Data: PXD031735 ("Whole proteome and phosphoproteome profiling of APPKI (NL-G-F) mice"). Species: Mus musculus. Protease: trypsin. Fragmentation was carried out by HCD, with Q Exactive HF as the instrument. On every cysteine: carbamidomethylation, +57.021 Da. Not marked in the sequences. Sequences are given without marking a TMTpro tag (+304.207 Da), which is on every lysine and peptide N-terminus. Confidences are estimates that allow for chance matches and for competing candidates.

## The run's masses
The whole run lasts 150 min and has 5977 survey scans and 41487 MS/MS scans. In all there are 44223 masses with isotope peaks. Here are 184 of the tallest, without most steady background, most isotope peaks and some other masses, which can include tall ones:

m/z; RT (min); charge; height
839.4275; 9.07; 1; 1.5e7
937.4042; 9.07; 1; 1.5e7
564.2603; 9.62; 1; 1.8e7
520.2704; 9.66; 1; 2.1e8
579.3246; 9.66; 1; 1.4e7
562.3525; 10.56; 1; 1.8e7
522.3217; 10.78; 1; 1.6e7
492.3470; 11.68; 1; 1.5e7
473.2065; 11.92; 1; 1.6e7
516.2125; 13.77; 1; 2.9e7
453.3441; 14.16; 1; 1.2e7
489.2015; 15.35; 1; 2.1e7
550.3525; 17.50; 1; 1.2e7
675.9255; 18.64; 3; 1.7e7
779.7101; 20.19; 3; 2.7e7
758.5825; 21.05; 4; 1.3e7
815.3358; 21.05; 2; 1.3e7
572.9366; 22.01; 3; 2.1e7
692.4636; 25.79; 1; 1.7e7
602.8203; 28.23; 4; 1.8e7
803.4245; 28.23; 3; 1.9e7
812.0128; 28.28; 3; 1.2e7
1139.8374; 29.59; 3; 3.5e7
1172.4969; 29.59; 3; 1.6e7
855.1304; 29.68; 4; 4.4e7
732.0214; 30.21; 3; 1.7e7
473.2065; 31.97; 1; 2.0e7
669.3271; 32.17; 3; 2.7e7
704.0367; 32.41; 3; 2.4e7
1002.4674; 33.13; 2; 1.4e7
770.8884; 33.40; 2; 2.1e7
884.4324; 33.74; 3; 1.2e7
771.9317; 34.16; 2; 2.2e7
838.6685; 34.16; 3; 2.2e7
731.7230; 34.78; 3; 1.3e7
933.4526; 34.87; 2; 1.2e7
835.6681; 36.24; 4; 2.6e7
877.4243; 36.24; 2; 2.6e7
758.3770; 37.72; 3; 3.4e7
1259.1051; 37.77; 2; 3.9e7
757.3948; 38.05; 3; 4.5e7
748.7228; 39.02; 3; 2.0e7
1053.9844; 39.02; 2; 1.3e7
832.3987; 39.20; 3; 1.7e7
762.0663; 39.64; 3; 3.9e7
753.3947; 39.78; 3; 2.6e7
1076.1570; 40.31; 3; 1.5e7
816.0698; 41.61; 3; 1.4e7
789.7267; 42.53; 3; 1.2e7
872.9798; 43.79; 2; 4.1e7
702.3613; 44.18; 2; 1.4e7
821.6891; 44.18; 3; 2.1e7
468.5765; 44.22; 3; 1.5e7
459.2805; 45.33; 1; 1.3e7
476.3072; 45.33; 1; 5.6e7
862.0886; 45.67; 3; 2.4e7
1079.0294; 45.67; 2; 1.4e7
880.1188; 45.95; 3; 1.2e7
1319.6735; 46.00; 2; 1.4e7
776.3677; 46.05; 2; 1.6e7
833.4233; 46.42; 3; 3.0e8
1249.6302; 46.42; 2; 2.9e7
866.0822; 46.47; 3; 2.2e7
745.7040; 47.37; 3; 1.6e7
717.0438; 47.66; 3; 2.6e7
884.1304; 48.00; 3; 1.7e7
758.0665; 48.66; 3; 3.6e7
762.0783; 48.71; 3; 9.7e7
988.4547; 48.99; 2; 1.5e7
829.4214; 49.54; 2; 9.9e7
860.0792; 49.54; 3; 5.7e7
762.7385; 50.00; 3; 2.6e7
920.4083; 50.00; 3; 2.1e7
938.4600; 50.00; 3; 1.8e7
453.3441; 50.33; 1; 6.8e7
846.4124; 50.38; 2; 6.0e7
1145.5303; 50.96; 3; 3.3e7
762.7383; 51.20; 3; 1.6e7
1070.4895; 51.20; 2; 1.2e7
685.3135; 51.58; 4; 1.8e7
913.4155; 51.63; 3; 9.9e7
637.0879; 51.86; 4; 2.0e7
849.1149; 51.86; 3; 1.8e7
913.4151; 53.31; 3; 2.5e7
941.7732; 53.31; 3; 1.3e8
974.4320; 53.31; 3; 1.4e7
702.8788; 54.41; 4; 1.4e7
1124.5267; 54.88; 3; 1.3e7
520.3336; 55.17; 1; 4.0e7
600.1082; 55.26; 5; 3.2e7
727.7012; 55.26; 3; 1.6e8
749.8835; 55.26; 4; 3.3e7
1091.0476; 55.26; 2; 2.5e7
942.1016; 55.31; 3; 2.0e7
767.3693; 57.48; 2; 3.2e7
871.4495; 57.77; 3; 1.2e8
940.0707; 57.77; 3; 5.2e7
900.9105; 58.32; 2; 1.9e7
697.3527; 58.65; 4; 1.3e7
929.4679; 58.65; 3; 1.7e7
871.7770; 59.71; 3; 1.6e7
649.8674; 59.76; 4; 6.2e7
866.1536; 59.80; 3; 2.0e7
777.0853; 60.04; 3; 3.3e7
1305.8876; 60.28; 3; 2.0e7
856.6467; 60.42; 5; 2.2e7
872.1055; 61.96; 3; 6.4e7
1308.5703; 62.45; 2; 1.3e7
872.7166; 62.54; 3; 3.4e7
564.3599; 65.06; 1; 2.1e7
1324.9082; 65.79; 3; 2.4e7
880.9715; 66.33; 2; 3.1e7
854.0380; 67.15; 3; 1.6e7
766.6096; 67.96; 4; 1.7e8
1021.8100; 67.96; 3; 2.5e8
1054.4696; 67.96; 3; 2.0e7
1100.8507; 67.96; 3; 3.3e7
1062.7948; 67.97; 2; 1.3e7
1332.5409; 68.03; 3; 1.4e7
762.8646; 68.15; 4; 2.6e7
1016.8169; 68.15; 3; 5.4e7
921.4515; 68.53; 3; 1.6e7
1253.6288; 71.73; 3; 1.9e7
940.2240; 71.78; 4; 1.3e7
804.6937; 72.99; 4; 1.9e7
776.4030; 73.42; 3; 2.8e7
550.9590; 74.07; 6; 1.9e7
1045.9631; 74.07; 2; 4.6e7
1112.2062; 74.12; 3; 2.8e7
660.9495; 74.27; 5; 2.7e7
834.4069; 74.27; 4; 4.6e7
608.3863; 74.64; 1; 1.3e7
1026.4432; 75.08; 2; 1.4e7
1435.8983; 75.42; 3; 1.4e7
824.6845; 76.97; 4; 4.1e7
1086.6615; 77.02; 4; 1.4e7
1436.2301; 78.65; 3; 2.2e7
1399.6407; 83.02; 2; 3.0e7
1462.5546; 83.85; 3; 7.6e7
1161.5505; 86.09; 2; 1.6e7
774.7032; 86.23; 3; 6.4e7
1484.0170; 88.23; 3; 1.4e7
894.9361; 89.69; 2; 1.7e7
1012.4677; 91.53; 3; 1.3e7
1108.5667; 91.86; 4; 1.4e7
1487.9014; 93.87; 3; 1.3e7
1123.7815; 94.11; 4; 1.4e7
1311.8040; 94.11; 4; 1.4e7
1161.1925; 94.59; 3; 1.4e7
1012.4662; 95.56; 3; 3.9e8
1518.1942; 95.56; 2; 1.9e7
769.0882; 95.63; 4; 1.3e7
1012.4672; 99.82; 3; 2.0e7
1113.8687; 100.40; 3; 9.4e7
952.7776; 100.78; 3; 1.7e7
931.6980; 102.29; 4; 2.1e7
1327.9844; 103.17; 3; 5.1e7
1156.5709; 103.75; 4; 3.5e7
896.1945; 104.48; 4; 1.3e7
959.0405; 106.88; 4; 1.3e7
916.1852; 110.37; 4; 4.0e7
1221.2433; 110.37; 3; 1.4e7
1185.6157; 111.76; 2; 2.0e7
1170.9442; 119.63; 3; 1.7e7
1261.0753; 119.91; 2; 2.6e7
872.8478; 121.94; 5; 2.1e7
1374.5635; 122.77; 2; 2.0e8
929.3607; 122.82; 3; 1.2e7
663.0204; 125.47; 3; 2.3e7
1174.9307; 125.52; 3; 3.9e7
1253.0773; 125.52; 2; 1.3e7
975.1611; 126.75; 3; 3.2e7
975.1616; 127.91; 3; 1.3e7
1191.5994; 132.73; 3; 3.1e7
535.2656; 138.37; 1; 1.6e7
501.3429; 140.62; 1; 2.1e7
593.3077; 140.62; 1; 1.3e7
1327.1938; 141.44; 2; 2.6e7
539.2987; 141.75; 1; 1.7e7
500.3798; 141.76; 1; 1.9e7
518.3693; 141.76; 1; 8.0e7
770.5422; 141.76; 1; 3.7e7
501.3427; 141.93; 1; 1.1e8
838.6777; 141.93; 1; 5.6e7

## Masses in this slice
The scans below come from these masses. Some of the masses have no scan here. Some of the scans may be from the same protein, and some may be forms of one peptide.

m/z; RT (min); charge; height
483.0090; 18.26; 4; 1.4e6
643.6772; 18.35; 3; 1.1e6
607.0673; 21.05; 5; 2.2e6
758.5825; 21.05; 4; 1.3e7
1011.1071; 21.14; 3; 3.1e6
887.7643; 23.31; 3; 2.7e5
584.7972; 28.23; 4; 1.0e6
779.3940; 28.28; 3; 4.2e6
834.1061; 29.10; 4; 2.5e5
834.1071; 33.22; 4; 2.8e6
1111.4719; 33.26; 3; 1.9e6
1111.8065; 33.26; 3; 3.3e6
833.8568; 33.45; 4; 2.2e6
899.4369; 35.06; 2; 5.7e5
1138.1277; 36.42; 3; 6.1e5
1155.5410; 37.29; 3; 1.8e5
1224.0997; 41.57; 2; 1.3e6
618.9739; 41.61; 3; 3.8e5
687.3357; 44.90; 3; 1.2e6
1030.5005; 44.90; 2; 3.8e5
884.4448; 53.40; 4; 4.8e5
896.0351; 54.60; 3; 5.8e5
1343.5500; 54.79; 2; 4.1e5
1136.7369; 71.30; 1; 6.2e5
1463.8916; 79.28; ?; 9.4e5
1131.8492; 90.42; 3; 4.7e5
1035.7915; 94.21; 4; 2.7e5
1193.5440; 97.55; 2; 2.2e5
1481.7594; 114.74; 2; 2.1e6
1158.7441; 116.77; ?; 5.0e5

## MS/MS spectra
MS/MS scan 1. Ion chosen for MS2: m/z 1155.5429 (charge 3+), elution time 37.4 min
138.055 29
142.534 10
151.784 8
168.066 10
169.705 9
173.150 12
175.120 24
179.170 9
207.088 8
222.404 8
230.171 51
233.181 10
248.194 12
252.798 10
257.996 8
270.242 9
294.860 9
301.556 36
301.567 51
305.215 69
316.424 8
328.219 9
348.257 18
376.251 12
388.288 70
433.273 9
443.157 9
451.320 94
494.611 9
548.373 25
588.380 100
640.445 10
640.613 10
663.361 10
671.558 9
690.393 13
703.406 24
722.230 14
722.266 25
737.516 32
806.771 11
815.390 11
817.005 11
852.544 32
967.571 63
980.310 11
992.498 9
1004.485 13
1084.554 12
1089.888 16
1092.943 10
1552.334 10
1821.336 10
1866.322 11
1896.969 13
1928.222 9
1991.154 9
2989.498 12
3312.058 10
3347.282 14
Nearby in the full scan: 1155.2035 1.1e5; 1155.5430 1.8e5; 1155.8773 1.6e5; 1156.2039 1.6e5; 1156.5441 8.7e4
Fragment assignments:
m/z 588.380: y2
m/z 451.320: y1
m/z 305.215: intact tag
m/z 967.571: b3
m/z 852.544: b2
m/z 737.516: b1
m/z 703.406: y3
m/z 1004.485: y12-H3PO4++
m/z 690.393: y6++
m/z 663.361: internal KDD
Match: KDDSHS(+79.97)AEDS(+79.97)EDEKDDHK at M+1 - tentative, 40% or KDDS(+79.97)HS(+79.97)AEDSEDEKDDHK at M+1 - doubtful, 25% or KDDS(+79.97)HSAEDS(+79.97)EDEKDDHK at M+1 - doubtful, 20% or another sequence or form - doubtful, 15%

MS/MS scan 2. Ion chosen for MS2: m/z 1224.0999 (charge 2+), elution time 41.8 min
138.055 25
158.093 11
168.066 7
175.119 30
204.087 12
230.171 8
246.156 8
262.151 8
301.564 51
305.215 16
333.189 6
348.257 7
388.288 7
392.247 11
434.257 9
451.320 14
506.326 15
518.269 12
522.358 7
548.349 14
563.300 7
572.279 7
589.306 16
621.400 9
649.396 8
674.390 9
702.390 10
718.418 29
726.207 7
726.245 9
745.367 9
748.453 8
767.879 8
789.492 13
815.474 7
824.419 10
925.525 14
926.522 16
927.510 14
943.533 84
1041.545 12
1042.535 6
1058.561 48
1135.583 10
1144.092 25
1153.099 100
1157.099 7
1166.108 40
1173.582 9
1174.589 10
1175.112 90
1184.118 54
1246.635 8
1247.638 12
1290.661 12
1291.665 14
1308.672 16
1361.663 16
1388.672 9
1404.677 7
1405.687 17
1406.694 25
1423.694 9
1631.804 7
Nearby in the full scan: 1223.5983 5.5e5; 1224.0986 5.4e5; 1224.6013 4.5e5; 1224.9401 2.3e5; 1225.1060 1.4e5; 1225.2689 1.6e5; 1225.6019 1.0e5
Fragment assignments:
m/z 943.533: y9
m/z 1058.561: y10
m/z 175.119: y1
m/z 718.418: b4-H3PO4
m/z 1406.694: b10-H3PO4 isotope
m/z 1405.687: b10-H3PO4
m/z 305.215: intact tag
m/z 926.522: y9-H2O isotope
m/z 589.306: y6
m/z 925.525: y9-H2O
m/z 548.349: b2
m/z 1291.665: b9-H3PO4 isotope
m/z 518.269: y5
m/z 1290.661: b9-H3PO4
m/z 158.093: y1-NH3
m/z 392.247: b1
m/z 702.390: y7
m/z 1174.589: y11 isotope
m/z 1173.582: y11
m/z 621.400: a3
m/z 649.396: b3
m/z 246.156: y2
m/z 572.279: y6-NH3
m/z 815.474: y8
m/z 333.189: y3
Match: SRTS(+79.97)VQTEDDQLIAGQSAR at M+1 - leaning, 70% or SRTSVQT(+79.97)EDDQLIAGQSAR at M+1 - doubtful, 20%

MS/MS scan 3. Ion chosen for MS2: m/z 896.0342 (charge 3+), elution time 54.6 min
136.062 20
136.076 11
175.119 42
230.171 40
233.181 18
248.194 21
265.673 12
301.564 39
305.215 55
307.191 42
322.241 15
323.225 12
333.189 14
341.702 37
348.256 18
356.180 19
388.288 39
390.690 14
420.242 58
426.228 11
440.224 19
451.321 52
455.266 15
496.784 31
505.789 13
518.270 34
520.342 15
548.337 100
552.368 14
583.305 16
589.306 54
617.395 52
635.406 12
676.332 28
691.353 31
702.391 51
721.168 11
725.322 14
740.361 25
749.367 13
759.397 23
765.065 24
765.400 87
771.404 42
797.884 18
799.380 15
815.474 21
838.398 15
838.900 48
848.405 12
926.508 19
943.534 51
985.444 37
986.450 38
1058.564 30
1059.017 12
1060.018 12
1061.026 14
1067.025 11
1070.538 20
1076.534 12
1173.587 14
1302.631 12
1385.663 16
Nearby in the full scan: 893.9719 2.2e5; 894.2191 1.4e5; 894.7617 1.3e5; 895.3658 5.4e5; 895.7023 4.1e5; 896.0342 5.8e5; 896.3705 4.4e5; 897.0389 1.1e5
Fragment assignments:
m/z 305.215: intact tag
m/z 589.306: y6
m/z 943.534: y9
m/z 702.391: y7
m/z 175.119: y1
m/z 518.270: y5
m/z 1058.564: y10
m/z 815.474: y8
m/z 926.508: y9-NH3
m/z 356.180: b3-H3PO4++
m/z 1385.663: y13-H3PO4
m/z 333.189: y3
m/z 1173.587: y11
m/z 265.673: b2-H3PO4++
m/z 1302.631: y12
Match: S(+79.97)RT(+79.97)S(+79.97)VQT(+79.97)EDDQLIAGQSAR - fairly confident, 95%

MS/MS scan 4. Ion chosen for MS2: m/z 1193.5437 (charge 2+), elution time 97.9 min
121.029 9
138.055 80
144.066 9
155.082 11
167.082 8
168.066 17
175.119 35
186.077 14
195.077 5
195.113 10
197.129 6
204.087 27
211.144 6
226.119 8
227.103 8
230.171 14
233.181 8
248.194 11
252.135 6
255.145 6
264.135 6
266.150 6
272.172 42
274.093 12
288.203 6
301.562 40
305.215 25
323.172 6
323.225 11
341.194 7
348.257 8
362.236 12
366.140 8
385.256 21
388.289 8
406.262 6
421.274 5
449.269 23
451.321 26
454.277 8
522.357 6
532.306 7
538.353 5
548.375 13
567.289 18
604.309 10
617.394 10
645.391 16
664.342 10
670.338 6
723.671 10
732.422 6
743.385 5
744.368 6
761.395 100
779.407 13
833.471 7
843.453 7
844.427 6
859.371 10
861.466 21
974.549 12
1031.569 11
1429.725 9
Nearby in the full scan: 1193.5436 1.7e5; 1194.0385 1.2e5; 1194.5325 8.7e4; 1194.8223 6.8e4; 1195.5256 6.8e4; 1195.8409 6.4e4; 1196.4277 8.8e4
Fragment assignments:
m/z 761.395: y7-H3PO4
m/z 272.172: y2
m/z 175.119: y1
m/z 305.215: intact tag
m/z 449.269: b2
m/z 861.466: b6
m/z 567.289: y5-H3PO4
m/z 645.391: b4
m/z 974.549: b7
m/z 362.236: b1
m/z 1031.569: b8
m/z 859.371: y7
m/z 617.394: a4
m/z 664.342: y6-H3PO4
m/z 1429.725: b11-H3PO4
m/z 843.453: b6-H2O
m/z 341.194: y3-H3PO4
m/z 833.471: a6
m/z 255.145: y2-NH3
m/z 732.422: b5
m/z 421.274: a2
Match: GSPVSEIGWET(+79.97)PPPES(+79.97)PR - confident, 99%

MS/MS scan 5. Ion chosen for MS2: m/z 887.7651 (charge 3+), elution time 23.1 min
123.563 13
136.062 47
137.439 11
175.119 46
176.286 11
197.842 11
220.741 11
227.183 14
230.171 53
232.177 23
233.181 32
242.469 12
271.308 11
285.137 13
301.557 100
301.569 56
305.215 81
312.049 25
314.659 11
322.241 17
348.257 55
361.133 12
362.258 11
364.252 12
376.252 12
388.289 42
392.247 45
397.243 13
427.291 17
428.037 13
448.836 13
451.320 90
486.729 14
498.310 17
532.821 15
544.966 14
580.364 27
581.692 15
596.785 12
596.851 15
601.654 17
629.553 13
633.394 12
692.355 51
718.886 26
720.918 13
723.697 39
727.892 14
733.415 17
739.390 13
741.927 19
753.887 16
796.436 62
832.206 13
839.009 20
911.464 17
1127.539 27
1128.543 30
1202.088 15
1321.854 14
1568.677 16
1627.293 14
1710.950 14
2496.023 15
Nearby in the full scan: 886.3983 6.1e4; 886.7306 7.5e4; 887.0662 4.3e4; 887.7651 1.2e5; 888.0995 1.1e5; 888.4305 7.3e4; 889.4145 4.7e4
Fragment assignments:
m/z 451.320: y1
m/z 305.215: intact tag
m/z 796.436: y4
m/z 392.247: b1
m/z 1128.543: y7 isotope
m/z 580.364: y2
m/z 1127.539: y7
m/z 718.886: b8-H3PO4++
m/z 911.464: y5
m/z 498.310: b4++
m/z 1568.677: y11-H3PO4
m/z 532.821: b5-H3PO4++
m/z 596.851: b6-H3PO4++
m/z 364.252: a1
Match: SGKNS(+79.97)QEDSEDSEEK - confident, 99%

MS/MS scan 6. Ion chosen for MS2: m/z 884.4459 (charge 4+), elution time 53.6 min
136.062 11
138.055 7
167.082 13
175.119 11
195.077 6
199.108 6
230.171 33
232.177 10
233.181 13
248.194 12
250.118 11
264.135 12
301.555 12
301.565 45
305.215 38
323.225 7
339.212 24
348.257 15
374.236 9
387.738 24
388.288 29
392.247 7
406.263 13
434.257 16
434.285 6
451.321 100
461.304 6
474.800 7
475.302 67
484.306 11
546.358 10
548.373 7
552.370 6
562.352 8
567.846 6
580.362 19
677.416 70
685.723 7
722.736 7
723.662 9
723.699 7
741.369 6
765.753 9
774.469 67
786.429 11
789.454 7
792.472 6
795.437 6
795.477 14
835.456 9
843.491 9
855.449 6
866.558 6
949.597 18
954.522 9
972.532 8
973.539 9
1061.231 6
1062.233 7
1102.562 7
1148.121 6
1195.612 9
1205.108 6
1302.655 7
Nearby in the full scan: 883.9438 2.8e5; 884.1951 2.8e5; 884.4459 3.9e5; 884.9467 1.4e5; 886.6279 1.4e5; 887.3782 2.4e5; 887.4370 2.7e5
Fragment assignments:
m/z 451.321: y1
m/z 677.416: y3
m/z 774.469: y4
m/z 475.302: b3-H3PO4++
m/z 305.215: intact tag
m/z 339.212: y3++
m/z 387.738: y4++
m/z 580.362: y2
m/z 949.597: b3-H3PO4
m/z 434.257: b1
m/z 406.263: a1
m/z 843.491: y5-H3PO4
m/z 973.539: y6-H3PO4 isotope
m/z 972.532: y6-H3PO4
m/z 562.352: y2-H2O
m/z 1102.562: y14-H3PO4++
m/z 866.558: b2
Match: EKT(+79.97)PSPKEEDEEAES(+79.97)PPEK at M+2 - tentative, 55% or EKTPS(+79.97)PKEEDEEAES(+79.97)PPEK at M+2 - doubtful, 30% or EKT(+79.97)PS(+79.97)PKEEDEEAESPPEK at M+2 - doubtful, 15%

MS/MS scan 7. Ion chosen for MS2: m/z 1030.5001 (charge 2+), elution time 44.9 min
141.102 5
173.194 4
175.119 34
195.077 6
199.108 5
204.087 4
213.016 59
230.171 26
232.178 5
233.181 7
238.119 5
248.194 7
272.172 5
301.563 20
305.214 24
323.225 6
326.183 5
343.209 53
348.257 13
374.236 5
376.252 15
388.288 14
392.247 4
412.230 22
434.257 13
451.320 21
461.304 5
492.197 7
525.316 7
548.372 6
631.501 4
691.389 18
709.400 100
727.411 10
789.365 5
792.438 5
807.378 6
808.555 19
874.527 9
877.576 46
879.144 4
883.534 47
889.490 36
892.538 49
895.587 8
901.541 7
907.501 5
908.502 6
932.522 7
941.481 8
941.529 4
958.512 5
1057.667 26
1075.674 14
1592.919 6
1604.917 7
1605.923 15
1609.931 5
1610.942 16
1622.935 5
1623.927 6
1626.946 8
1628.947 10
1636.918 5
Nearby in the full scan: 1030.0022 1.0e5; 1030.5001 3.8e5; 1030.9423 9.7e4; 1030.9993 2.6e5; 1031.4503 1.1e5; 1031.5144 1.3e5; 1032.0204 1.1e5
Fragment assignments:
m/z 709.400: y7-H3PO4
m/z 343.209: y3
m/z 877.576: b3-H3PO4
m/z 175.119: y1
m/z 305.214: intact tag
m/z 412.230: y4-H3PO4
m/z 808.555: b2
m/z 376.252: b1
m/z 348.257: a1
m/z 525.316: y5-H3PO4
m/z 492.197: y4-H2O
m/z 807.378: y7
m/z 326.183: y3-NH3
m/z 789.365: y7-H2O
Match: AKS(+79.97)PT(+79.97)PSLS(+79.97)PAR - leaning, 65% or AKSPT(+79.97)PS(+79.97)LS(+79.97)PAR - doubtful, 30%

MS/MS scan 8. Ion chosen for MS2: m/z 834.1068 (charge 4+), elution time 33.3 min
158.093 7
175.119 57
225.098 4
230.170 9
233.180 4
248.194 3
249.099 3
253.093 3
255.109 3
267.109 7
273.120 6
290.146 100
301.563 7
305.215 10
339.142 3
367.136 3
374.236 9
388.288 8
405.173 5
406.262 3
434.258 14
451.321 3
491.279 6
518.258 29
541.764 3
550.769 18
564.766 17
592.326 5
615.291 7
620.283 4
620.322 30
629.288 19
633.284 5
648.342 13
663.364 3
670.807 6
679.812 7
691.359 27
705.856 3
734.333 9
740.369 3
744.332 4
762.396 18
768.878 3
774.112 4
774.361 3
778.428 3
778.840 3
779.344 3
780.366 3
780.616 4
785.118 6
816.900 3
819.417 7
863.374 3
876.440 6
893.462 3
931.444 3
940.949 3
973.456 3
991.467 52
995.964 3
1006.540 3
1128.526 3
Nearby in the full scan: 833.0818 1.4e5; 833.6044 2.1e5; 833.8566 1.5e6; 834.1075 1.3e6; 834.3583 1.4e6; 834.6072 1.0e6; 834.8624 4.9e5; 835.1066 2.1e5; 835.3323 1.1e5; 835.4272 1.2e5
Fragment assignments:
m/z 290.146: y2
m/z 175.119: y1
m/z 991.467: b8
m/z 620.322: b3
m/z 518.258: y4
m/z 691.359: b4
m/z 629.288: b10++
m/z 762.396: b5
m/z 564.766: b9++
m/z 434.258: b1
m/z 648.342: y8++
m/z 305.215: intact tag
m/z 734.333: y6
m/z 267.109: internal HE
m/z 819.417: b6
m/z 679.812: b11++
m/z 158.093: y1-NH3
m/z 876.440: b7
m/z 670.807: b11-H2O++
m/z 273.120: y2-NH3
m/z 491.279: b2
m/z 405.173: y3
m/z 592.326: a3
m/z 633.284: y5
m/z 744.332: b12++
m/z 620.283: b10-H2O++
m/z 225.098: internal DH-CO
m/z 705.856: y9++
m/z 778.428: internal DKET
m/z 779.344: b13-H3PO4++ isotope
m/z 253.093: internal DH
m/z 367.136: internal GGDH
m/z 863.374: y7
m/z 663.364: a4
m/z 406.262: a1
m/z 1128.526: b9
m/z 778.840: b13-H3PO4++
m/z 249.099: internal HE-H2O
m/z 973.456: b8-H2O
m/z 740.369: y10-H3PO4++
Match: EGEAAGGDHETES(+79.97)TS(+79.97)DKETDIDDR at M+1 - tentative, 55% or EGEAAGGDHETEST(+79.97)S(+79.97)DKETDIDDR at M+1 - doubtful, 25% or EGEAAGGDHET(+79.97)ESTS(+79.97)DKETDIDDR at M+1 - doubtful, 10% or EGEAAGGDHETES(+79.97)T(+79.97)SDKETDIDDR at M+1 - doubtful, 5%

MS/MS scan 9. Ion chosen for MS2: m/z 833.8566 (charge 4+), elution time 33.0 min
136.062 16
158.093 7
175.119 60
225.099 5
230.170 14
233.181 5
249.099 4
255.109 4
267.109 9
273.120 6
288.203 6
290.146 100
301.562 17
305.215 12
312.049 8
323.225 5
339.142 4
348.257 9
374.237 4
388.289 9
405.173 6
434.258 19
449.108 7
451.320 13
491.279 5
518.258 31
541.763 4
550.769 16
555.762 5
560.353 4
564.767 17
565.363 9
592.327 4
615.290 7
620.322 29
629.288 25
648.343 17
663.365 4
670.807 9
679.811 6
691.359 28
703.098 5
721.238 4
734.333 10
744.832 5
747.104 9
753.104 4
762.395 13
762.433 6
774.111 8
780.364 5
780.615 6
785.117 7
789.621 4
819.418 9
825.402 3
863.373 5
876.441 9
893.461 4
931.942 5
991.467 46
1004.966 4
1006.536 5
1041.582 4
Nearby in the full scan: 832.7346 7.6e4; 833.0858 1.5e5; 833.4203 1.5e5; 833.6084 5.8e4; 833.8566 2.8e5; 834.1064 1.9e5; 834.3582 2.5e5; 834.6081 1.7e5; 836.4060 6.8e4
Fragment assignments:
m/z 290.146: y2
m/z 175.119: y1
m/z 991.467: b8
m/z 518.258: y4
m/z 620.322: b3
m/z 691.359: b4
m/z 629.288: b10++
m/z 434.258: b1
m/z 564.767: b9++
m/z 648.343: y8++
m/z 762.395: b5
m/z 305.215: intact tag
m/z 734.333: y6
m/z 819.418: b6
m/z 876.441: b7
m/z 267.109: internal HE
m/z 670.807: b11-H2O++
m/z 158.093: y1-NH3
m/z 679.811: b11++
m/z 273.120: y2-NH3
m/z 405.173: y3
m/z 555.762: b9-H2O++
m/z 863.373: y7
m/z 491.279: b2
m/z 663.365: a4
m/z 592.327: a3
m/z 249.099: internal HE-H2O
Match: EGEAAGGDHETES(+79.97)TS(+79.97)DKETDIDDR - doubtful, 25% or EGEAAGGDHETES(+79.97)T(+79.97)SDKETDIDDR - doubtful, 20% or EGEAAGGDHET(+79.97)ES(+79.97)TSDKETDIDDR - doubtful, 20% or EGEAAGGDHET(+79.97)ESTS(+79.97)DKETDIDDR - doubtful, 15% or another sequence or form - doubtful, 20%

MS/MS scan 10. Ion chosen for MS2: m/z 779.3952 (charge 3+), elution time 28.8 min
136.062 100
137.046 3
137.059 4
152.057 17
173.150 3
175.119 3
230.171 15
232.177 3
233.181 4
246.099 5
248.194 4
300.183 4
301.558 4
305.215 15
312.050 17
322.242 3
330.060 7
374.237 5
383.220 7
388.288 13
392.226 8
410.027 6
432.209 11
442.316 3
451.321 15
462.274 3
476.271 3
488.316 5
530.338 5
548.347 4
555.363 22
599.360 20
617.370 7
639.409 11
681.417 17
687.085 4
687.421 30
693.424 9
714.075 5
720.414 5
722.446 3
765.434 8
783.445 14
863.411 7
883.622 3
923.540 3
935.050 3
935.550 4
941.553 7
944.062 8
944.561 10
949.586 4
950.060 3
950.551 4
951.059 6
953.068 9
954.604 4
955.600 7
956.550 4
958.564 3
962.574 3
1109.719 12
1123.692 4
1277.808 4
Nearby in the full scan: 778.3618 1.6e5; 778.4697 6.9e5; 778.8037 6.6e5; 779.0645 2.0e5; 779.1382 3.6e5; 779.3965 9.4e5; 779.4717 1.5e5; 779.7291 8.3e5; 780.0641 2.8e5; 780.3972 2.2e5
Fragment assignments:
m/z 555.363: y4++
m/z 451.321: y1
m/z 305.215: intact tag
m/z 1109.719: y4
m/z 639.409: y6++
m/z 530.338: b2-H3PO4
m/z 1277.808: y6
m/z 442.316: y2++
m/z 722.446: y8-H3PO4++
m/z 883.622: y2
Match: S(+79.97)RS(+79.97)PS(+79.97)PAPEKK - leaning, 75% or another sequence or form - doubtful, 25%

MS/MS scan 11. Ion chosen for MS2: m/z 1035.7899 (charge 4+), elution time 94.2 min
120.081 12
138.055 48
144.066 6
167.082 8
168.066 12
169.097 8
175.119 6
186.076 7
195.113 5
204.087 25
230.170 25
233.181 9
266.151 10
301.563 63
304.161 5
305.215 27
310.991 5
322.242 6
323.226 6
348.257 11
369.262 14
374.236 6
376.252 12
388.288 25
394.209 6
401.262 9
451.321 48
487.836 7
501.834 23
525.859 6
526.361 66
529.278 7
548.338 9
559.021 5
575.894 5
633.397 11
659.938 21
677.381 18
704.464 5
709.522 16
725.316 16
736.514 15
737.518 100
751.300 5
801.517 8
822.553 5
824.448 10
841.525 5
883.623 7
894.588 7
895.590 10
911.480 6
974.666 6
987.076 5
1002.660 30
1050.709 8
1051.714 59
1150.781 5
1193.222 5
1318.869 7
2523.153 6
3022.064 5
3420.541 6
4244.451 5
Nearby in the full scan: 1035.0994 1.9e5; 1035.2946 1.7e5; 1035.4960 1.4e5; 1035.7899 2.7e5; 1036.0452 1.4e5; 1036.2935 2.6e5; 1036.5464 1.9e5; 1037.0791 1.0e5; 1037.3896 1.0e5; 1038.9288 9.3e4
Fragment assignments:
m/z 737.518: b1
m/z 526.361: y4++
m/z 1051.714: y4
m/z 451.321: y1
m/z 1002.660: b4
m/z 305.215: intact tag
m/z 501.834: b4++
m/z 659.938: y7++
m/z 709.522: a1
m/z 369.262: b1++
m/z 633.397: b7-H3PO4++
m/z 266.151: internal PPA
m/z 169.097: internal PA
m/z 1318.869: y7
m/z 883.623: y2
m/z 974.666: a4
m/z 195.113: internal PP
m/z 987.076: y13-H3PO4++
m/z 575.894: y5++
m/z 1150.781: y5
Match: KPPAPPS(+79.97)PVQSQS(+79.97)PSTNWS(+79.97)PAVPAKK - doubtful, 35% or KPPAPPS(+79.97)PVQSQS(+79.97)PS(+79.97)TNWSPAVPAKK - doubtful, 20% or KPPAPPS(+79.97)PVQSQS(+79.97)PST(+79.97)NWSPAVPAKK - doubtful, 10% or KPPAPPS(+79.97)PVQS(+79.97)QSPSTNWS(+79.97)PAVPAKK - doubtful, 10% or another sequence or form - doubtful, 25%

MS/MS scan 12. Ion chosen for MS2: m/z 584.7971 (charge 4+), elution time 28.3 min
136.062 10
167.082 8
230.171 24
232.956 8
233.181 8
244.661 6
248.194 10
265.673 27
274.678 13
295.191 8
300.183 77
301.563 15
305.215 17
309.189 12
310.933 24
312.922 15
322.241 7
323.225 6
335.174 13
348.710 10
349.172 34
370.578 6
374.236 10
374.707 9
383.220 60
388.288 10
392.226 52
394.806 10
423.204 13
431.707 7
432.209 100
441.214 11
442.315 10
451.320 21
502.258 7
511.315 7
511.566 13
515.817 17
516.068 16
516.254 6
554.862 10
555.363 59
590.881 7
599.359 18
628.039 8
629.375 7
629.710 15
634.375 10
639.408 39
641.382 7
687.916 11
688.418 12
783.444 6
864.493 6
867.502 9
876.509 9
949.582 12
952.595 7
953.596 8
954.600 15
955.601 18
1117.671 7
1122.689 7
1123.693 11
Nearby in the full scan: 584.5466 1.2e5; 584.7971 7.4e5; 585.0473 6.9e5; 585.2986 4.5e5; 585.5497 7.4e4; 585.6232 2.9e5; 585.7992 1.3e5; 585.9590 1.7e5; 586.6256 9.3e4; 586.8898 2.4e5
Fragment assignments:
m/z 555.363: y4++
m/z 639.408: y6++
m/z 349.172: b3-H3PO4++
m/z 265.673: b2-H3PO4++
m/z 451.320: y1
m/z 305.215: intact tag
m/z 442.315: y2++
m/z 590.881: y5++
m/z 370.578: y4+++
Match: S(+79.97)RS(+79.97)PS(+79.97)PAPEKK - confident, 98%

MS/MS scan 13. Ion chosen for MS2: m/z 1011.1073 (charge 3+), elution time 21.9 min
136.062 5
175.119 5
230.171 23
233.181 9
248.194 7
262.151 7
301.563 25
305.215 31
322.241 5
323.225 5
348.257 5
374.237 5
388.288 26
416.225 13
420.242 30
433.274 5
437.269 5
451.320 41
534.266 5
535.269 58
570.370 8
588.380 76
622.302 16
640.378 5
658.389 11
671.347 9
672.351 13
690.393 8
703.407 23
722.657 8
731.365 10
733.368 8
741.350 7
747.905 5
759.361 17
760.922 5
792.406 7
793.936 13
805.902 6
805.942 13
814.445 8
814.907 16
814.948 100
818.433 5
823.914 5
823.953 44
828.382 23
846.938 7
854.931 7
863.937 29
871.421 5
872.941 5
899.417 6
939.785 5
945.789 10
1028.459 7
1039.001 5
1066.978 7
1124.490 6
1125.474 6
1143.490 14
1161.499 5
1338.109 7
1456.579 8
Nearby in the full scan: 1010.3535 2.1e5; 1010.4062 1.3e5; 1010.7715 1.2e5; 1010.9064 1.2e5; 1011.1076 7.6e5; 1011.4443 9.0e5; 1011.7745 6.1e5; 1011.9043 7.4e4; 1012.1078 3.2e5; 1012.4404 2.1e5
Fragment assignments:
m/z 588.380: y2
m/z 535.269: b2
m/z 451.320: y1
m/z 305.215: intact tag
m/z 420.242: b1
m/z 703.407: y3
m/z 828.382: b5-H3PO4
m/z 759.361: b4
m/z 622.302: b3
m/z 1143.490: b8-H3PO4
m/z 731.365: a4
m/z 690.393: y6++
m/z 570.370: y2-H2O
m/z 792.406: internal DEKD
m/z 846.938: y9-H3PO4++
m/z 1028.459: b7-H3PO4
m/z 741.350: b4-H2O
m/z 899.417: b6-H3PO4
m/z 818.433: y4
m/z 747.905: y7++
Match: DDSHS(+79.97)AEDS(+79.97)EDEKDDHK - confident, 99%

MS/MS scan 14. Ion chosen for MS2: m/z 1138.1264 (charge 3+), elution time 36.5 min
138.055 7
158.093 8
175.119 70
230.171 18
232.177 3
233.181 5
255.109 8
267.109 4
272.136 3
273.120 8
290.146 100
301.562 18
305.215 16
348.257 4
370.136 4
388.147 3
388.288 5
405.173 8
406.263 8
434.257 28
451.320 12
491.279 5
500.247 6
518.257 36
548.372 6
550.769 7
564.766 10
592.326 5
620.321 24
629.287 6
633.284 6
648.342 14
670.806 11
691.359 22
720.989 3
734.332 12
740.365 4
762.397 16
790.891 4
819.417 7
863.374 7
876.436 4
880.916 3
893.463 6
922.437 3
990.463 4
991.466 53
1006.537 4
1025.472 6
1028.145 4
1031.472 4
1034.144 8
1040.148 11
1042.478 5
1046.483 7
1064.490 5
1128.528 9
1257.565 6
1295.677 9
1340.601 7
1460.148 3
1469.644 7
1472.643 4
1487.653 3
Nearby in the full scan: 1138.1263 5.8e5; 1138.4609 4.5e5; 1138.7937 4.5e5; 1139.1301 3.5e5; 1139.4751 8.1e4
Fragment assignments:
m/z 290.146: y2
m/z 175.119: y1
m/z 991.466: b8
m/z 518.257: y4
m/z 434.257: b1
m/z 620.321: b3
m/z 691.359: b4
m/z 762.397: b5
m/z 305.215: intact tag
m/z 648.342: y8++
m/z 734.332: y6
m/z 670.806: b11-H3PO4++
m/z 564.766: b9++
m/z 1295.677: y8
m/z 1128.528: b9
m/z 158.093: y1-NH3
m/z 406.263: a1
m/z 273.120: y2-NH3
m/z 405.173: y3
m/z 1340.601: b11-H3PO4
m/z 1469.644: b12-H3PO4
m/z 863.374: y7
m/z 819.417: b6
m/z 629.287: b10++
m/z 500.247: y4-H2O
m/z 1257.565: b10
m/z 633.284: y5
m/z 592.326: a3
m/z 491.279: b2
m/z 876.436: b7
m/z 267.109: internal HE
m/z 740.365: y10-H3PO4++
m/z 790.891: y11-H3PO4++
m/z 388.147: y3-NH3
m/z 272.136: y2-H2O
Match: EGEAAGGDHET(+79.97)ES(+79.97)TS(+79.97)DKETDIDDR - leaning, 70% or EGEAAGGDHET(+79.97)ES(+79.97)T(+79.97)SDKETDIDDR - doubtful, 15% or EGEAAGGDHET(+79.97)EST(+79.97)S(+79.97)DKETDIDDR - doubtful, 10% or EGEAAGGDHETES(+79.97)T(+79.97)S(+79.97)DKETDIDDR - doubtful, 5%

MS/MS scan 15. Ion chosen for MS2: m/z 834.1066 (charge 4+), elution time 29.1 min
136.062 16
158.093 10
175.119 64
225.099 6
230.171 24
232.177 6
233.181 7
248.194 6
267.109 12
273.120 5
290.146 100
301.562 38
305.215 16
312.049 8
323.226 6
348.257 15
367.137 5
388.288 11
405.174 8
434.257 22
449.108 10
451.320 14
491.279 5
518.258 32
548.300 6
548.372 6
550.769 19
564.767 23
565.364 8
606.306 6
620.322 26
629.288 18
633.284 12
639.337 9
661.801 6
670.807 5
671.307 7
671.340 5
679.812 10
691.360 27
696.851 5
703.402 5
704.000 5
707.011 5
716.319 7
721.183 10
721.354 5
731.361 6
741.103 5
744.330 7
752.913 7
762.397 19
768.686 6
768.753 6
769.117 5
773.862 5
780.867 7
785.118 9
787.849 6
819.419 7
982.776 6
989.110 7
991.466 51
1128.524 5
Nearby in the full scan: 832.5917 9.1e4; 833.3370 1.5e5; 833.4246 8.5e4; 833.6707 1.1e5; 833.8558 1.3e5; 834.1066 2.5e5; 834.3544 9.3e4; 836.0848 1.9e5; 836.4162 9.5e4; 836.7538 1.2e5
Fragment assignments:
m/z 290.146: y2
m/z 175.119: y1
m/z 991.466: b8
m/z 518.258: y4
m/z 691.360: b4
m/z 620.322: b3
m/z 564.767: b9++
m/z 434.257: b1
m/z 762.397: b5
m/z 629.288: b10++
m/z 305.215: intact tag
m/z 633.284: y5
m/z 267.109: internal HE
m/z 158.093: y1-NH3
m/z 679.812: b11++
m/z 639.337: y8-H3PO4++
m/z 405.174: y3
m/z 819.419: b6
m/z 744.330: b12++
m/z 716.319: y6-H3PO4
m/z 671.307: b11-H2O++ isotope
m/z 787.849: b13++
m/z 1128.524: b9
m/z 491.279: b2
m/z 367.137: internal GGDH
m/z 696.851: y9-H3PO4++
m/z 273.120: y2-NH3
m/z 670.807: b11-H2O++
Match: EGEAAGGDHETESTS(+79.97)DKET(+79.97)DIDDR at M+1 - leaning, 65% or EGEAAGGDHETEST(+79.97)SDKET(+79.97)DIDDR at M+1 - doubtful, 20% or EGEAAGGDHETES(+79.97)TSDKET(+79.97)DIDDR at M+1 - doubtful, 10%

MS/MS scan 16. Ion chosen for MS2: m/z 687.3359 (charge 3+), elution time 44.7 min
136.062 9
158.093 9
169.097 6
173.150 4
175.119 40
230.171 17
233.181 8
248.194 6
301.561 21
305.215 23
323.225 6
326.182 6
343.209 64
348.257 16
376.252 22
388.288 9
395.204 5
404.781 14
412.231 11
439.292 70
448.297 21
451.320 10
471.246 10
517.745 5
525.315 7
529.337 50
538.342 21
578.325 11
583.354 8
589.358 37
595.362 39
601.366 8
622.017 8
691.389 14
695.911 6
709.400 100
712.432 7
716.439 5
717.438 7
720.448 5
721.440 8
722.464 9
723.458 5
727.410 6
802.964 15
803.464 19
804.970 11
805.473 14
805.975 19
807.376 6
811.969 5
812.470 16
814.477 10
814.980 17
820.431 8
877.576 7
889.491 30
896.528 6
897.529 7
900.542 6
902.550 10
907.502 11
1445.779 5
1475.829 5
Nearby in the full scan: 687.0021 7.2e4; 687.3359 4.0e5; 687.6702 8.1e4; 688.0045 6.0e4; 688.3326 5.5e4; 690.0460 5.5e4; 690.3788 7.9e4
Fragment assignments:
m/z 709.400: y7-H3PO4
m/z 439.292: b3-H3PO4++
m/z 343.209: y3
m/z 175.119: y1
m/z 305.215: intact tag
m/z 376.252: b1
m/z 348.257: a1
m/z 404.781: b2++
m/z 412.231: y4-H3PO4
m/z 578.325: b5-H3PO4++
m/z 158.093: y1-NH3
m/z 525.315: y5-H3PO4
m/z 877.576: b3-H3PO4
m/z 326.182: y3-NH3
m/z 807.376: y7
Match: AKS(+79.97)PT(+79.97)PSLS(+79.97)PAR - confident, 98%

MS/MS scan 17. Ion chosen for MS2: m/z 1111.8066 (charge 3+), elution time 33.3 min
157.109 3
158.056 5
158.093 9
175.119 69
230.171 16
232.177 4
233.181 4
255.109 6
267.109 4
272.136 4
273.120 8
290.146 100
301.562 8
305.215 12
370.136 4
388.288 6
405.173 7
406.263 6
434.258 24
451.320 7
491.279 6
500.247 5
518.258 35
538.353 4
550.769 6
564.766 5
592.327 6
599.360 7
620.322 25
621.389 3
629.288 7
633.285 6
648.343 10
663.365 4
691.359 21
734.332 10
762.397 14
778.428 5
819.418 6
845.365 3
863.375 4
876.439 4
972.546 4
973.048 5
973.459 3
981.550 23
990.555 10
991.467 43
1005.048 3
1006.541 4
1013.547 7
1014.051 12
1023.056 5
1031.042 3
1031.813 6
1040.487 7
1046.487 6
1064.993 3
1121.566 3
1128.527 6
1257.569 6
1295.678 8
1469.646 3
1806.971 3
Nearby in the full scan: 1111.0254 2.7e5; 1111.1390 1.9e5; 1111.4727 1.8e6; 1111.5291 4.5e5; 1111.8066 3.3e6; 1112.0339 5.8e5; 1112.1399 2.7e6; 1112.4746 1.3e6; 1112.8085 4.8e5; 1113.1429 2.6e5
Fragment assignments:
m/z 290.146: y2
m/z 175.119: y1
m/z 991.467: b8
m/z 518.258: y4
m/z 620.322: b3
m/z 434.258: b1
m/z 691.359: b4
m/z 762.397: b5
m/z 305.215: intact tag
m/z 648.343: y8++
m/z 734.332: y6
m/z 158.093: y1-NH3
m/z 1295.678: y8
m/z 273.120: y2-NH3
m/z 629.288: b10++
m/z 405.173: y3
m/z 592.327: a3
m/z 819.418: b6
m/z 491.279: b2
m/z 1128.527: b9
m/z 1257.569: b10
m/z 406.263: a1
m/z 633.285: y5
m/z 564.766: b9++
m/z 778.428: internal DKET
m/z 500.247: y4-H2O
m/z 876.439: b7
m/z 863.375: y7
m/z 267.109: internal HE
m/z 663.365: a4
m/z 272.136: y2-H2O
m/z 157.109: y1-H2O
m/z 973.459: b8-H2O
m/z 845.365: y7-H2O
m/z 1469.646: b12-H2O
Match: EGEAAGGDHETES(+79.97)TS(+79.97)DKETDIDDR at M+1 - doubtful, 25% or EGEAAGGDHETES(+79.97)T(+79.97)SDKETDIDDR at M+1 - doubtful, 20% or EGEAAGGDHETEST(+79.97)S(+79.97)DKETDIDDR at M+1 - doubtful, 20% or EGEAAGGDHET(+79.97)ES(+79.97)TSDKETDIDDR at M+1 - doubtful, 15% or another sequence or form - doubtful, 20%

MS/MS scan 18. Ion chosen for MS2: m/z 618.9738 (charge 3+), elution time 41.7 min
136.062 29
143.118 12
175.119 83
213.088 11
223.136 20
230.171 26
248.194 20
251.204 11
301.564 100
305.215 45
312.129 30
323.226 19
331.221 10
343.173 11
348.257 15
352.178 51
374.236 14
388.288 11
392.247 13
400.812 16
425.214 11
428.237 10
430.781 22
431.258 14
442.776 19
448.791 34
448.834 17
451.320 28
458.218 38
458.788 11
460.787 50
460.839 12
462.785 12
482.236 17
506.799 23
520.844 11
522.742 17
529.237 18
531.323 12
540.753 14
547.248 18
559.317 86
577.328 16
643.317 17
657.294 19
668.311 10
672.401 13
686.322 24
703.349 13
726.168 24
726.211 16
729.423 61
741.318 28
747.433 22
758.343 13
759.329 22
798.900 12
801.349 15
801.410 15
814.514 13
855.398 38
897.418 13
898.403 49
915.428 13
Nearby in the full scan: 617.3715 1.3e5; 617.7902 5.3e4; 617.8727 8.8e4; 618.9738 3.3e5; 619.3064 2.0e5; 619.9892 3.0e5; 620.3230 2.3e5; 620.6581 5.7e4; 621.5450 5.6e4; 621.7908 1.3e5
Fragment assignments:
m/z 559.317: b3-H3PO4
m/z 175.119: y1
m/z 729.423: b5-H3PO4
m/z 352.178: y5++
m/z 898.403: y7-NH3
m/z 305.215: intact tag
m/z 458.218: y7++
m/z 741.318: internal PDEENR
m/z 686.322: y5-NH3
m/z 223.136: y3++
m/z 657.294: b3
m/z 529.237: b2
m/z 801.349: y6-NH3
m/z 431.258: b2-H3PO4
m/z 672.401: b4-H3PO4
m/z 703.349: y5
m/z 897.418: y7-H2O
m/z 915.428: y7
m/z 343.173: y5-H2O++
m/z 428.237: y3-NH3
m/z 331.221: y2
Match: S(+79.97)GQLGLPDEENRR - confident, 99%

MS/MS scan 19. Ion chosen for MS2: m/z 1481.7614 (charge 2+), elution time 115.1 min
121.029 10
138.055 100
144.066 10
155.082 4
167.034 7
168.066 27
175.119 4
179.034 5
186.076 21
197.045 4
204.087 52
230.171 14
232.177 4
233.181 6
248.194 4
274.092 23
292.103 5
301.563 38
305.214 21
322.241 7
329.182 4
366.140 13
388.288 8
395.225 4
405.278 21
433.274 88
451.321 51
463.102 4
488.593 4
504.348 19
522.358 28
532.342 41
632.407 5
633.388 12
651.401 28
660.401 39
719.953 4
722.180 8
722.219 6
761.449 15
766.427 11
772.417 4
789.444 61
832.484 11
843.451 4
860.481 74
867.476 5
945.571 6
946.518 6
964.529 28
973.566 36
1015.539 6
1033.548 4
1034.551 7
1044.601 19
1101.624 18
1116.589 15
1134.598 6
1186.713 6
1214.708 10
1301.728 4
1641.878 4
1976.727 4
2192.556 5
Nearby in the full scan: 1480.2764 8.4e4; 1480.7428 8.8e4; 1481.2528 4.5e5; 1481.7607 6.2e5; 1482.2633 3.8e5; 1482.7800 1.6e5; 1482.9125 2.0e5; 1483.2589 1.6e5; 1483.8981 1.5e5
Fragment assignments:
m/z 433.274: b1
m/z 860.481: b5
m/z 789.444: b4
m/z 451.321: y1
m/z 532.342: b2
m/z 660.401: b3
m/z 973.566: b6
m/z 964.529: y6
m/z 522.358: y2
m/z 651.401: y3
m/z 405.278: a1
m/z 305.214: intact tag
m/z 1044.601: b7
m/z 504.348: a2
m/z 1101.624: b8
m/z 761.449: a4
m/z 633.388: y3-H2O
m/z 832.484: a5
m/z 766.427: y4
m/z 1214.708: b9
m/z 1034.551: y7-H3PO4 isotope
m/z 1186.713: a9
m/z 1134.598: y8-H3PO4
m/z 945.571: a6
m/z 946.518: y6-H2O
m/z 632.407: a3
m/z 867.476: y5
m/z 329.182: internal AGIS
m/z 772.417: b4-NH3
m/z 1033.548: y7-H3PO4
m/z 1641.878: b14-NH3
m/z 843.451: b5-NH3
Match: QVQEAIAGISSAAQATS(+79.97)PTDEAK at M+1 - fairly confident, 95%

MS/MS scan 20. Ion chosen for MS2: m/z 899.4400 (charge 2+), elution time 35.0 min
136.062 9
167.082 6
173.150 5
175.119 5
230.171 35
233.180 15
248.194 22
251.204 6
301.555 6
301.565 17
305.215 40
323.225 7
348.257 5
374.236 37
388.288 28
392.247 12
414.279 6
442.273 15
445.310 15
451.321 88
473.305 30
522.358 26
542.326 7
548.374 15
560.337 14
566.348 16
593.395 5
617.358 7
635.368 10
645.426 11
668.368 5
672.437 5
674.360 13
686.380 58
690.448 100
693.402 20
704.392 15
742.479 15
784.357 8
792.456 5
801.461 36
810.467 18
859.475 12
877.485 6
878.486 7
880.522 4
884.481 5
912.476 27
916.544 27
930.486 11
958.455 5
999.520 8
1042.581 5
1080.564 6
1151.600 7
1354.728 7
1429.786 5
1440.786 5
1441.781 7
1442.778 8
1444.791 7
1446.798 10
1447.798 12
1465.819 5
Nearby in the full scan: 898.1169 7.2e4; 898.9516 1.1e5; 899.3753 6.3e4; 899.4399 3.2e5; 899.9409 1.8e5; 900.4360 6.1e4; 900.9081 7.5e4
Fragment assignments:
m/z 690.448: y4
m/z 451.321: y1
m/z 305.215: intact tag
m/z 473.305: b2-H2O
m/z 916.544: y6
m/z 522.358: y2
m/z 560.337: b3-H3PO4
m/z 392.247: b1
m/z 784.357: b5-H3PO4
m/z 617.358: b4-H3PO4
m/z 1042.581: y8-H3PO4
m/z 593.395: y3
m/z 672.437: y4-H2O
Match: SVS(+79.97)GS(+79.97)PEPAAK - tentative, 50% or S(+79.97)VSGS(+79.97)PEPAAK - tentative, 45%

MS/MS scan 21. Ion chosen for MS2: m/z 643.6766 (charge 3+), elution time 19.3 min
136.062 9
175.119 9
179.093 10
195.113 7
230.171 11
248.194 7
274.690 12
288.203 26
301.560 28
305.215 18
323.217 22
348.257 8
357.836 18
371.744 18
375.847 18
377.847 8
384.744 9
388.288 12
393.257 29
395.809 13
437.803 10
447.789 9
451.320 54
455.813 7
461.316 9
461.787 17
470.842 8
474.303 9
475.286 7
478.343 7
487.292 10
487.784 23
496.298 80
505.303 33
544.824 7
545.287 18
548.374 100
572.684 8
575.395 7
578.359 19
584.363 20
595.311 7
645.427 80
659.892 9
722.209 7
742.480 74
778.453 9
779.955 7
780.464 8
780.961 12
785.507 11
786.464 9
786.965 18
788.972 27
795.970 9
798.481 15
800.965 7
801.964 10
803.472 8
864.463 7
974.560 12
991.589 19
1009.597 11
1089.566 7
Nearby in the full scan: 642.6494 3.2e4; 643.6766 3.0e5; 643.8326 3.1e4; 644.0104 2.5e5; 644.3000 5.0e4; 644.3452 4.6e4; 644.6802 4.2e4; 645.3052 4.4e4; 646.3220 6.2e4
Fragment assignments:
m/z 548.374: y2
m/z 645.427: y3
m/z 742.480: y4
m/z 451.320: y1
m/z 393.257: b4-H3PO4++
m/z 323.217: y3++
m/z 545.287: b6-H3PO4++
m/z 371.744: y4++
m/z 305.215: intact tag
m/z 461.787: b5-H3PO4++
m/z 274.690: y2++
m/z 785.507: b4-H3PO4
m/z 461.316: b1
m/z 1089.566: b6-H3PO4
Match: RRVS(+79.97)HS(+79.97)PPPK - confident, 99%

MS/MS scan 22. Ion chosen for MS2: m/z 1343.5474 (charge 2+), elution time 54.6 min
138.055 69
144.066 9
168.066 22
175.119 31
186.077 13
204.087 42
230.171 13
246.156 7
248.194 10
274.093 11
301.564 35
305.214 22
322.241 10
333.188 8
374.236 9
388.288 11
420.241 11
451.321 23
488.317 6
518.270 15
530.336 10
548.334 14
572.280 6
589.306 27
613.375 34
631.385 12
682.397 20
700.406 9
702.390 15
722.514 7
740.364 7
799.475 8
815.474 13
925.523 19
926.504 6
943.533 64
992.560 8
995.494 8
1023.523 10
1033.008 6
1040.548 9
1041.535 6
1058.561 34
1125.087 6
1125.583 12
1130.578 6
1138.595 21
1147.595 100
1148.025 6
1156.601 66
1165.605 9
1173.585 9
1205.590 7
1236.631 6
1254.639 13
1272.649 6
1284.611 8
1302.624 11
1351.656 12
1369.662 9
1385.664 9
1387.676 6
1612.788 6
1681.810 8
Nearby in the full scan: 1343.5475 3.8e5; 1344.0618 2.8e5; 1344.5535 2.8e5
The same neutral mass as scan 3, in a different charge state and at about the same time. Shared peaks include that scan's y5, y6, y7, y8, y9, y10, y11 and y12.
Fragment assignments:
m/z 943.533: y9
m/z 1058.561: y10
m/z 175.119: y1
m/z 589.306: y6
m/z 305.214: intact tag
m/z 925.523: y9-H2O
m/z 518.270: y5
m/z 702.390: y7
m/z 815.474: y8
m/z 1302.624: y12
m/z 530.336: b2-H3PO4
m/z 1385.664: y13-H3PO4
m/z 1173.585: y11
m/z 1040.548: y10-H2O
m/z 1284.611: y12-H2O
m/z 333.188: y3
m/z 246.156: y2
m/z 926.504: y9-NH3
m/z 1612.788: y15-H3PO4
m/z 572.280: y6-NH3
m/z 1041.535: y10-NH3
Match: S(+79.97)RT(+79.97)S(+79.97)VQT(+79.97)EDDQLIAGQSAR - fairly confident, 95%

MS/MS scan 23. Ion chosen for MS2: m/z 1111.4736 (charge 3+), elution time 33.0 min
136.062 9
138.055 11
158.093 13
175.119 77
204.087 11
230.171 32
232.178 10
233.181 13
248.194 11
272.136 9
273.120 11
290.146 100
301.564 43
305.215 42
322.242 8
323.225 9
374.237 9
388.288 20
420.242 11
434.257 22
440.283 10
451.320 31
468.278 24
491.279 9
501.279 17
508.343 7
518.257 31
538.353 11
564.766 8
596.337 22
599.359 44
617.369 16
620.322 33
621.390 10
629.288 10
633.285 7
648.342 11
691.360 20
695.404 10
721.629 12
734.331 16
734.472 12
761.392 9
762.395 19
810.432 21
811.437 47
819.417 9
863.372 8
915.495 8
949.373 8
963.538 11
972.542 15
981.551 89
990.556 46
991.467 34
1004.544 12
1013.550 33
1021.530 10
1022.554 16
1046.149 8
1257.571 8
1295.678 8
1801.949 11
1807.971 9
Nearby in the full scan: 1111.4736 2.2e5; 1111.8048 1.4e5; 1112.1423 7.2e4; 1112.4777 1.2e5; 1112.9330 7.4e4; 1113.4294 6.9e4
Fragment assignments:
m/z 290.146: y2
m/z 175.119: y1
m/z 305.215: intact tag
m/z 991.467: b8
m/z 620.322: b3
m/z 518.257: y4
m/z 434.257: b1
m/z 691.360: b4
m/z 762.395: b5
m/z 734.331: y6
m/z 158.093: y1-NH3
m/z 273.120: y2-NH3
m/z 648.342: y8++
m/z 629.288: b10++
m/z 272.136: y2-H2O
m/z 819.417: b6
m/z 491.279: b2
m/z 1257.571: b10
m/z 1295.678: y8
m/z 863.372: y7
m/z 564.766: b9++
m/z 633.285: y5
Match: EGEAAGGDHETES(+79.97)TS(+79.97)DKETDIDDR - doubtful, 25% or EGEAAGGDHET(+79.97)ESTS(+79.97)DKETDIDDR - doubtful, 20% or EGEAAGGDHETEST(+79.97)S(+79.97)DKETDIDDR - doubtful, 15% or EGEAAGGDHETES(+79.97)T(+79.97)SDKETDIDDR - doubtful, 15% or another sequence or form - doubtful, 25%

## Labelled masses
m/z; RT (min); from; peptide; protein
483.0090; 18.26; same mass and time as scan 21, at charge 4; RRVS(+79.97)HS(+79.97)PPPK; Srrm1
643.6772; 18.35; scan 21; RRVS(+79.97)HS(+79.97)PPPK; Srrm1
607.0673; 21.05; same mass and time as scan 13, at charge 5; DDSHS(+79.97)AEDS(+79.97)EDEKDDHK; Nucks1
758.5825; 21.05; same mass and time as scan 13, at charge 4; DDSHS(+79.97)AEDS(+79.97)EDEKDDHK; Nucks1
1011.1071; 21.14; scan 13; DDSHS(+79.97)AEDS(+79.97)EDEKDDHK; Nucks1
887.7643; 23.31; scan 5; SGKNS(+79.97)QEDSEDSEEK; Nucks1
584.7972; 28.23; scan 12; S(+79.97)RS(+79.97)PS(+79.97)PAPEKK; Srrm1
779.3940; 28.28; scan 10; S(+79.97)RS(+79.97)PS(+79.97)PAPEKK (uncertain); Srrm1, if the peptide is right
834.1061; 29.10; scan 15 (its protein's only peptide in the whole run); EGEAAGGDHETESTS(+79.97)DKET(+79.97)DIDDR at M+1 (site uncertain); Cds1 (rests on one peptide)
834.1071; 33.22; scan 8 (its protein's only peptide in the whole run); EGEAAGGDHETES(+79.97)TS(+79.97)DKETDIDDR at M+1 (site uncertain); Cds1 (rests on one peptide)
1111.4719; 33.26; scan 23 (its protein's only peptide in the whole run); EGEAAGGDHETES(+79.97)TS(+79.97)DKETDIDDR (only a guess); Cds1, if the peptide is right (rests on one peptide)
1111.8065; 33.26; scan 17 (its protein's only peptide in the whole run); EGEAAGGDHETES(+79.97)TS(+79.97)DKETDIDDR at M+1 (only a guess); Cds1, if the peptide is right (rests on one peptide)
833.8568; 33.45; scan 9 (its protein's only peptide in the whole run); EGEAAGGDHETES(+79.97)TS(+79.97)DKETDIDDR (only a guess); Cds1, if the peptide is right (rests on one peptide)
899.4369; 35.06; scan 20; SVS(+79.97)GS(+79.97)PEPAAK (site uncertain); Srrm1
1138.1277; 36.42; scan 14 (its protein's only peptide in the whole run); EGEAAGGDHET(+79.97)ES(+79.97)TS(+79.97)DKETDIDDR (site uncertain); Cds1 (rests on one peptide)
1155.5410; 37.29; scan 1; KDDSHS(+79.97)AEDS(+79.97)EDEKDDHK at M+1 (site uncertain); Nucks1
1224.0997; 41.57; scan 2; SRTS(+79.97)VQTEDDQLIAGQSAR at M+1 (site uncertain); Ctnna2 (or a close relative)
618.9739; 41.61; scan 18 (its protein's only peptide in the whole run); S(+79.97)GQLGLPDEENRR; Scg2 (rests on one peptide)
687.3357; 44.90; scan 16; AKS(+79.97)PT(+79.97)PSLS(+79.97)PAR; Srrm1
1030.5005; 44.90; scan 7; AKS(+79.97)PT(+79.97)PSLS(+79.97)PAR (site uncertain); Srrm1
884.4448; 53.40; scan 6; EKT(+79.97)PSPKEEDEEAES(+79.97)PPEK at M+2 (site uncertain); Nucks1
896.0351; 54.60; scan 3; S(+79.97)RT(+79.97)S(+79.97)VQT(+79.97)EDDQLIAGQSAR; Ctnna2 (or a close relative)
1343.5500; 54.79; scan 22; S(+79.97)RT(+79.97)S(+79.97)VQT(+79.97)EDDQLIAGQSAR; Ctnna2 (or a close relative)
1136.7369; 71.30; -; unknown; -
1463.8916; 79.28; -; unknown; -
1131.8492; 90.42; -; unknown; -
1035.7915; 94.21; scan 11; KPPAPPS(+79.97)PVQSQS(+79.97)PSTNWS(+79.97)PAVPAKK (only a guess); Srrm1, if the peptide is right
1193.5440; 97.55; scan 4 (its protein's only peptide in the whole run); GSPVSEIGWET(+79.97)PPPES(+79.97)PR; Sntb1 (rests on one peptide)
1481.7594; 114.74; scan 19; QVQEAIAGISSAAQATS(+79.97)PTDEAK at M+1; Ctnna2
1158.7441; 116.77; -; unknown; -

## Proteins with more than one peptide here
- Scans 1, 5, 6 and 13: 4 peptides of Nuclear ubiquitous casein and cyclin-dependent kinase substrate 1 (Nucks1, Q80XU3). These scans cover residues 50-64, 70-87 and 200-218 of its 234 residues.
- Scans 2, 3, 19 and 22: 2 peptides of Catenin alpha-2 (Ctnna2, Q61301). These scans cover residues 246-268 and 651-669 of its 953 residues. 1 of the peptides could also come from a close relative.
- Scans 7, 12, 16, 20 and 21: 4 peptides of Serine/arginine repetitive matrix protein 1 (Srrm1, Q52KI8). These scans cover residues 207-217, 652-661, 793-803 and 830-841 of its 946 residues. Scans 10 and 11 may belong here too.